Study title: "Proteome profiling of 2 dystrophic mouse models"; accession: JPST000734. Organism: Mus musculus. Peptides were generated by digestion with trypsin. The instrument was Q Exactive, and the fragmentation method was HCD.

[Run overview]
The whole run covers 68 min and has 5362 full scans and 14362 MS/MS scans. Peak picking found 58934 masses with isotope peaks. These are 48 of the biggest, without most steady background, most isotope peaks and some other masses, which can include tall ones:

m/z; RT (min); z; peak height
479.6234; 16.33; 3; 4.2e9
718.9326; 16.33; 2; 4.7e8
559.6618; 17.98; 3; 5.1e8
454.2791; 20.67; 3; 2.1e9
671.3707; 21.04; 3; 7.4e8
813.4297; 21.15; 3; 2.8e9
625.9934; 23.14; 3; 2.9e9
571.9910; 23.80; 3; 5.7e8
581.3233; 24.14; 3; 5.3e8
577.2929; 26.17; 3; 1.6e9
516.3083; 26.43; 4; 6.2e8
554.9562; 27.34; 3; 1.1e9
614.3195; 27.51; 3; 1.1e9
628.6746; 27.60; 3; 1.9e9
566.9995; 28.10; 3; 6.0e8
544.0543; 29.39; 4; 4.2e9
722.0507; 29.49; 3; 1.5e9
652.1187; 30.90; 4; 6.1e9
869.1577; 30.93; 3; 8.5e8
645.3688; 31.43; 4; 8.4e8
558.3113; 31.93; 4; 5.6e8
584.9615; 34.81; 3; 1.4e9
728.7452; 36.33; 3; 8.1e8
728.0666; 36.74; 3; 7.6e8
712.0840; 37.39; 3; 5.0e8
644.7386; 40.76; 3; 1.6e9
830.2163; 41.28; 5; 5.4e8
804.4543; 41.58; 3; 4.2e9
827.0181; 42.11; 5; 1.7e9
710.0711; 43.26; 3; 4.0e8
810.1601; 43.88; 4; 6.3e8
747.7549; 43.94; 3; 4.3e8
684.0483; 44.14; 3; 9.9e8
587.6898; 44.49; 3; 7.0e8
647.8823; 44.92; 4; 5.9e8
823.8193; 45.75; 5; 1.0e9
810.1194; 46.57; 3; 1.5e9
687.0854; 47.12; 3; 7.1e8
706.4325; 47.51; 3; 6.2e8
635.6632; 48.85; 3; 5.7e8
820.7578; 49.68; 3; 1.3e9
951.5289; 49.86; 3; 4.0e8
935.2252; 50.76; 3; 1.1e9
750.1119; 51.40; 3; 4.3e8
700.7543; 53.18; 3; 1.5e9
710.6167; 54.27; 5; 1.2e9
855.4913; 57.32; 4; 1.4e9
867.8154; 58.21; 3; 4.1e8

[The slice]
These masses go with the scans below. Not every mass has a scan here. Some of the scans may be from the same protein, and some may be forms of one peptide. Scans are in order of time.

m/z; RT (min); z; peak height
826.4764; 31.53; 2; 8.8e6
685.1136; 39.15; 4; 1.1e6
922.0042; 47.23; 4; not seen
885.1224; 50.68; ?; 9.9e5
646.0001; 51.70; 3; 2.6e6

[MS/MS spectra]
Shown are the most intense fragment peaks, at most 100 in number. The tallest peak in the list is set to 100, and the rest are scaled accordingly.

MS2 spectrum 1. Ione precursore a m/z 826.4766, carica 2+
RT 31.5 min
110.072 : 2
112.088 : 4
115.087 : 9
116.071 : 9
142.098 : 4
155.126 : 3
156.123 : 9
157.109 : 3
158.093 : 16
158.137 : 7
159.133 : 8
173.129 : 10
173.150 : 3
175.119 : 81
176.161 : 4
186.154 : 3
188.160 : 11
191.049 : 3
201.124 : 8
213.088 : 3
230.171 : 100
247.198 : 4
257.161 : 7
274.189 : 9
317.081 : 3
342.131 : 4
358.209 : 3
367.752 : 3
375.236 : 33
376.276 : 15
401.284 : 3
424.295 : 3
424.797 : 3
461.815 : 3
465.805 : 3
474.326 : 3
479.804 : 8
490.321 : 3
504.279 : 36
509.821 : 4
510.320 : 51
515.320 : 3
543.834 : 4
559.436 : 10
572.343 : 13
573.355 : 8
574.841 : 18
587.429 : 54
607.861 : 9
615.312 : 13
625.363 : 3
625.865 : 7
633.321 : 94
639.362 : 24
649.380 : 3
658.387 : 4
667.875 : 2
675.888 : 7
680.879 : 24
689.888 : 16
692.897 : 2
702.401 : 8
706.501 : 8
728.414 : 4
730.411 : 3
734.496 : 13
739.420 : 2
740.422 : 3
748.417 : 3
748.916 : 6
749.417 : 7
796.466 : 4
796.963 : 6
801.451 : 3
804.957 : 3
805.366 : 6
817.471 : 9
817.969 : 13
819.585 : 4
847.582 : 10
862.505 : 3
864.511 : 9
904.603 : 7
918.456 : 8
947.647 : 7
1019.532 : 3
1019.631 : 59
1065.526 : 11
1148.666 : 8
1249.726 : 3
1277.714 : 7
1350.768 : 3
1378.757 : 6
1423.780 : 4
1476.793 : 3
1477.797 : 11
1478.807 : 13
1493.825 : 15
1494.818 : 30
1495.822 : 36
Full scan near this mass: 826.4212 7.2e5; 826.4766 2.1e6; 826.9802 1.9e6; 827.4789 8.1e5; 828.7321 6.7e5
Likeliest peptide: [TMT6plex]-TISK[TMT6plex]MEETVR
P(correct): 80%
From: Cilia- and flagella-associated protein 44 (Cfap44, E9Q5M6), if the peptide is right
Fragment assignments:
230.171 cleaved tag
633.321 y5
175.119 y1
1019.631 b5
510.320 b5(2+)
504.279 y4
375.236 y3
680.879 b8-H2O(2+)
639.362 b7(2+)
574.841 b6(2+)
158.093 y1-NH3
689.888 b8(2+)
615.312 y5-H2O
817.969 prec-NH3(2+)
173.129 IS-CO internal
274.189 y2
817.471 prec-H2O(2+)
1148.666 b6
201.124 IS internal
1277.714 b7
257.161 y2-NH3
1378.757 b8
112.088 imm. R-NH3
730.411 b9-H2O(2+)
157.109 y1-H2O
358.209 y3-NH3
1350.768 a8
1249.726 a7
739.420 b9(2+)

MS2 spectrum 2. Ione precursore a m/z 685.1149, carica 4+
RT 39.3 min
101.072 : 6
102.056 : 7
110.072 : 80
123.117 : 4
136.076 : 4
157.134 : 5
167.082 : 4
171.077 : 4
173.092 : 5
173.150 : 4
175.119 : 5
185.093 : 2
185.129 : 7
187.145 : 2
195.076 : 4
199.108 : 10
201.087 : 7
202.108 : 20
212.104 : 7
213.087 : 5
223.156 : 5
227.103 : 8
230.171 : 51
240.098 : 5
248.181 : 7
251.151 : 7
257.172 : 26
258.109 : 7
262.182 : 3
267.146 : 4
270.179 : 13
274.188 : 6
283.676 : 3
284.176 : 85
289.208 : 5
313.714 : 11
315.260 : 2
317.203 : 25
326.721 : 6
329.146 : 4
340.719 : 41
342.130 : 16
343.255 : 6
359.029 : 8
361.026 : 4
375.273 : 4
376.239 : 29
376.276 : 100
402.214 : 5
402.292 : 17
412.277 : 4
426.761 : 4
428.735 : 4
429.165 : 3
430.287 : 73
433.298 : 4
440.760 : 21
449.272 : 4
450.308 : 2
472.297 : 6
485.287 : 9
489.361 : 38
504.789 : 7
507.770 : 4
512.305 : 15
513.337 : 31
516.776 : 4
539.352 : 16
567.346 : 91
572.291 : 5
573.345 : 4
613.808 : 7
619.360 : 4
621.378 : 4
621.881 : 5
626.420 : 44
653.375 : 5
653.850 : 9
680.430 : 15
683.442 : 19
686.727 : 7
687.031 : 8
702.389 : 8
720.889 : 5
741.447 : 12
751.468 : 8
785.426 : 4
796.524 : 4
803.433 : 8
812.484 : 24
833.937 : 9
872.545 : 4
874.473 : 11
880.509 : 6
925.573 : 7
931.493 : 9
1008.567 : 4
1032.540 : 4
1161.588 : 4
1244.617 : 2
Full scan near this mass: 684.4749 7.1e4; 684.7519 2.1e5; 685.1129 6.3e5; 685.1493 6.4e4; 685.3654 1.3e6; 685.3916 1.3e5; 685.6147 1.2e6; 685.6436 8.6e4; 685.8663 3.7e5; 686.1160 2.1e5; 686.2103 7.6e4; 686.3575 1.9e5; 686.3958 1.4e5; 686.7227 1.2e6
Likeliest peptide: [TMT6plex]-SIHLAEQPEDSTM[Oxidation]QLADHIK[TMT6plex]
P(correct): 90%
Close rivals: [TMT6plex]-SIHLAEQP[Oxidation]EDSTMQLADHIK[TMT6plex], 10%
From: Dynactin subunit 1 (Dctn1, O08788)
Fragment assignments, taking the likeliest candidate:
376.276 y1
567.346 b3
284.176 b3(2+)
110.072 imm. H
430.287 b2
230.171 cleaved tag
626.420 y3
340.719 b4(2+)
489.361 y2
376.239 b5(2+)
317.203 b1
812.484 y5
440.760 b6(2+)
402.292 a2
539.352 a3
342.130 PED internal
680.430 b4
741.447 y4
313.714 y3(2+)
199.108 PE-CO internal
751.468 b5
227.103 PE internal
504.789 b7(2+)
201.087 AE internal
185.129 LA internal
258.109 EQ internal
925.573 y6
251.151 IH internal
102.056 imm. E
101.072 imm. Q
880.509 b6
173.092 AE-CO internal
223.156 IH-CO internal
157.134 LA-CO internal
289.208 a1
240.098 EQ-H2O internal
412.277 b2-H2O
1008.567 b7
329.146 AEQ internal
429.165 PEDS internal

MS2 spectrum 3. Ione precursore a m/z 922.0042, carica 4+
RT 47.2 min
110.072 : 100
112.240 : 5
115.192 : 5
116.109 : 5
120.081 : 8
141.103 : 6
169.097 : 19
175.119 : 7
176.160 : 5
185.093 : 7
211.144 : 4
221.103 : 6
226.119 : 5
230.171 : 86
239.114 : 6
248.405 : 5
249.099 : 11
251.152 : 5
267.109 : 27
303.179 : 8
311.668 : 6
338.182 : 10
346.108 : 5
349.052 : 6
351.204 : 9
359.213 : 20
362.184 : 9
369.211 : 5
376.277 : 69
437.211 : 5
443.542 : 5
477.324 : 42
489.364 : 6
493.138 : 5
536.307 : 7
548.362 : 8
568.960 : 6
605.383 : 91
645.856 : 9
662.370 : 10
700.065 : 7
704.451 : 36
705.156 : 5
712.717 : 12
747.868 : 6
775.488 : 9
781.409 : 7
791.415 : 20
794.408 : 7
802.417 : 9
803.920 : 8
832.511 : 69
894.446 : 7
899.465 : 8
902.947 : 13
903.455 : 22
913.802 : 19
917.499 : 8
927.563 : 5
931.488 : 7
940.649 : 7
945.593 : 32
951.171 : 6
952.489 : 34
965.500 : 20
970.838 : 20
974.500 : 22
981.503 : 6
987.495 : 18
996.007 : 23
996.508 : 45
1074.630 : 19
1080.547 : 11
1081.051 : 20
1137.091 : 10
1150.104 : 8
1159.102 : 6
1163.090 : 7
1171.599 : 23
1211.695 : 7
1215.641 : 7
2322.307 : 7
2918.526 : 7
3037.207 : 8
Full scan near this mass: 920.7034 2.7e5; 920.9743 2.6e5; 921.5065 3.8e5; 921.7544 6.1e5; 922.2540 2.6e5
Likeliest peptide: [TMT6plex]-EFGVERSVRPTDSN[Deamidated]VSPAISIHEIGAVGATK[TMT6plex] via the M+2 peak
P(correct): 90%
From: Phosphorylase b kinase regulatory subunit alpha, skeletal muscle isoform (Phka1, P18826)
Fragment assignments:
110.072 imm. H
605.383 y4
230.171 cleaved tag
832.511 y7
376.277 y1
996.508 b16(2+)+i
477.324 y2
704.451 y5
952.489 b15(2+)
945.593 y8
267.109 HE internal
996.007 b16(2+)
1171.599 b20-NH3(2+)
903.455 b14(2+)+i
791.415 b5
359.213 b1
1074.630 y9
169.097 PA internal
987.495 b16-NH3(2+)
902.947 b14(2+)
249.099 HE-H2O internal
338.182 SIH internal
662.370 b4
775.488 y6
120.081 imm. F
548.362 y3
894.446 b14-NH3(2+)
185.093 SP internal
1211.695 y10
141.103 PA-CO internal
951.171 b24(3+)
239.114 HE-CO internal
251.152 IH internal
369.211 SPAI internal

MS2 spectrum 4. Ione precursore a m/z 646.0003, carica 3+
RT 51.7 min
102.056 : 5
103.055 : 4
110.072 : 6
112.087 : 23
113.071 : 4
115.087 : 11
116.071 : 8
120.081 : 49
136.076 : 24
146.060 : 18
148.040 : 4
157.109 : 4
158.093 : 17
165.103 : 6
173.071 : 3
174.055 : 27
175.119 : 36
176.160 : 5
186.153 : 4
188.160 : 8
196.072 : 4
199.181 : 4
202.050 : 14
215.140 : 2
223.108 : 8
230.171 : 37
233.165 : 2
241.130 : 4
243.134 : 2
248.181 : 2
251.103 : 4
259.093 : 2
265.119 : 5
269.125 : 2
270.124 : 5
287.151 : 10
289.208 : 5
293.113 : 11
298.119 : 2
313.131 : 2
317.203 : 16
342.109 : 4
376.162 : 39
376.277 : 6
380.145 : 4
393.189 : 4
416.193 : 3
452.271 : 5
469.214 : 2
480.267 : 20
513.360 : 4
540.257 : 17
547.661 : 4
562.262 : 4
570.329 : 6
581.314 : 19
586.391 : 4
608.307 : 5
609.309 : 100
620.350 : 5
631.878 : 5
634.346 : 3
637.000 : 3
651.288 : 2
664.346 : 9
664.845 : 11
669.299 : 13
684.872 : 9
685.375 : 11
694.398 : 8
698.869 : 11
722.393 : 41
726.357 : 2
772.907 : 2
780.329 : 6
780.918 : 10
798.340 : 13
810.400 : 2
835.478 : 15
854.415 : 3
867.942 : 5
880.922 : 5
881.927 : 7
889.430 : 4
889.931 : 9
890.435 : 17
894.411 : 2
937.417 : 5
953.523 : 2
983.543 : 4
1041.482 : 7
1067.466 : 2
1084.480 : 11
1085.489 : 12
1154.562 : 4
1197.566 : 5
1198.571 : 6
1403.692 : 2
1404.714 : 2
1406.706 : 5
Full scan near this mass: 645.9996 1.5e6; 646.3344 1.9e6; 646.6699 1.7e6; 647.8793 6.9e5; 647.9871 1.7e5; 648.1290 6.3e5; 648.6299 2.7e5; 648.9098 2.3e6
Likeliest peptide: [TMT6plex]-SYEIIFREEFW[Dioxidation]R
P(correct): 90%
From: Basement membrane-specific heparan sulfate proteoglycan core protein (Hspg2, Q05793)
Fragment assignments:
609.309 b3
120.081 imm. F
722.393 b4
376.162 y2-NH3
230.171 cleaved tag
175.119 y1
136.076 imm. Y
112.087 imm. R-NH3
480.267 b2
581.314 a3
158.093 y1-NH3
540.257 y3
317.203 b1
835.478 b5
669.299 y4
798.340 y5
1085.489 y7-NH3+i
664.845 y9(2+)+i
1084.480 y7-NH3
293.113 YE internal
698.869 b9(2+)
664.346 y9(2+)
694.398 a4
780.329 y5-H2O
1198.571 y8-NH3+i
1197.566 y8-NH3
102.056 imm. E
289.208 a1
265.119 YE-CO internal
452.271 a2
937.417 y6-NH3
157.109 y1-H2O
393.189 y2
562.262 FREE internal
634.346 b8(2+)
469.214 y6-NH3(2+)
810.400 y11(2+)
243.134 EI internal
651.288 y4-H2O
215.140 EI-CO internal
259.093 EE internal

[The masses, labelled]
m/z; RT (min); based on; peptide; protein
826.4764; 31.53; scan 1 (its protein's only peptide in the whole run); [TMT6plex]-TISK[TMT6plex]MEETVR (uncertain); Cfap44, if the peptide is right (rests on one peptide)
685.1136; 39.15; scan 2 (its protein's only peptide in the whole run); [TMT6plex]-SIHLAEQPEDSTM[Oxidation]QLADHIK[TMT6plex] (site uncertain); Dctn1 (rests on one peptide)
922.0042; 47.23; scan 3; [TMT6plex]-EFGVERSVRPTDSN[Deamidated]VSPAISIHEIGAVGATK[TMT6plex] via the M+2 peak; Phka1
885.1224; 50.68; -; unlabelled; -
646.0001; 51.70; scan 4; [TMT6plex]-SYEIIFREEFW[Dioxidation]R; Hspg2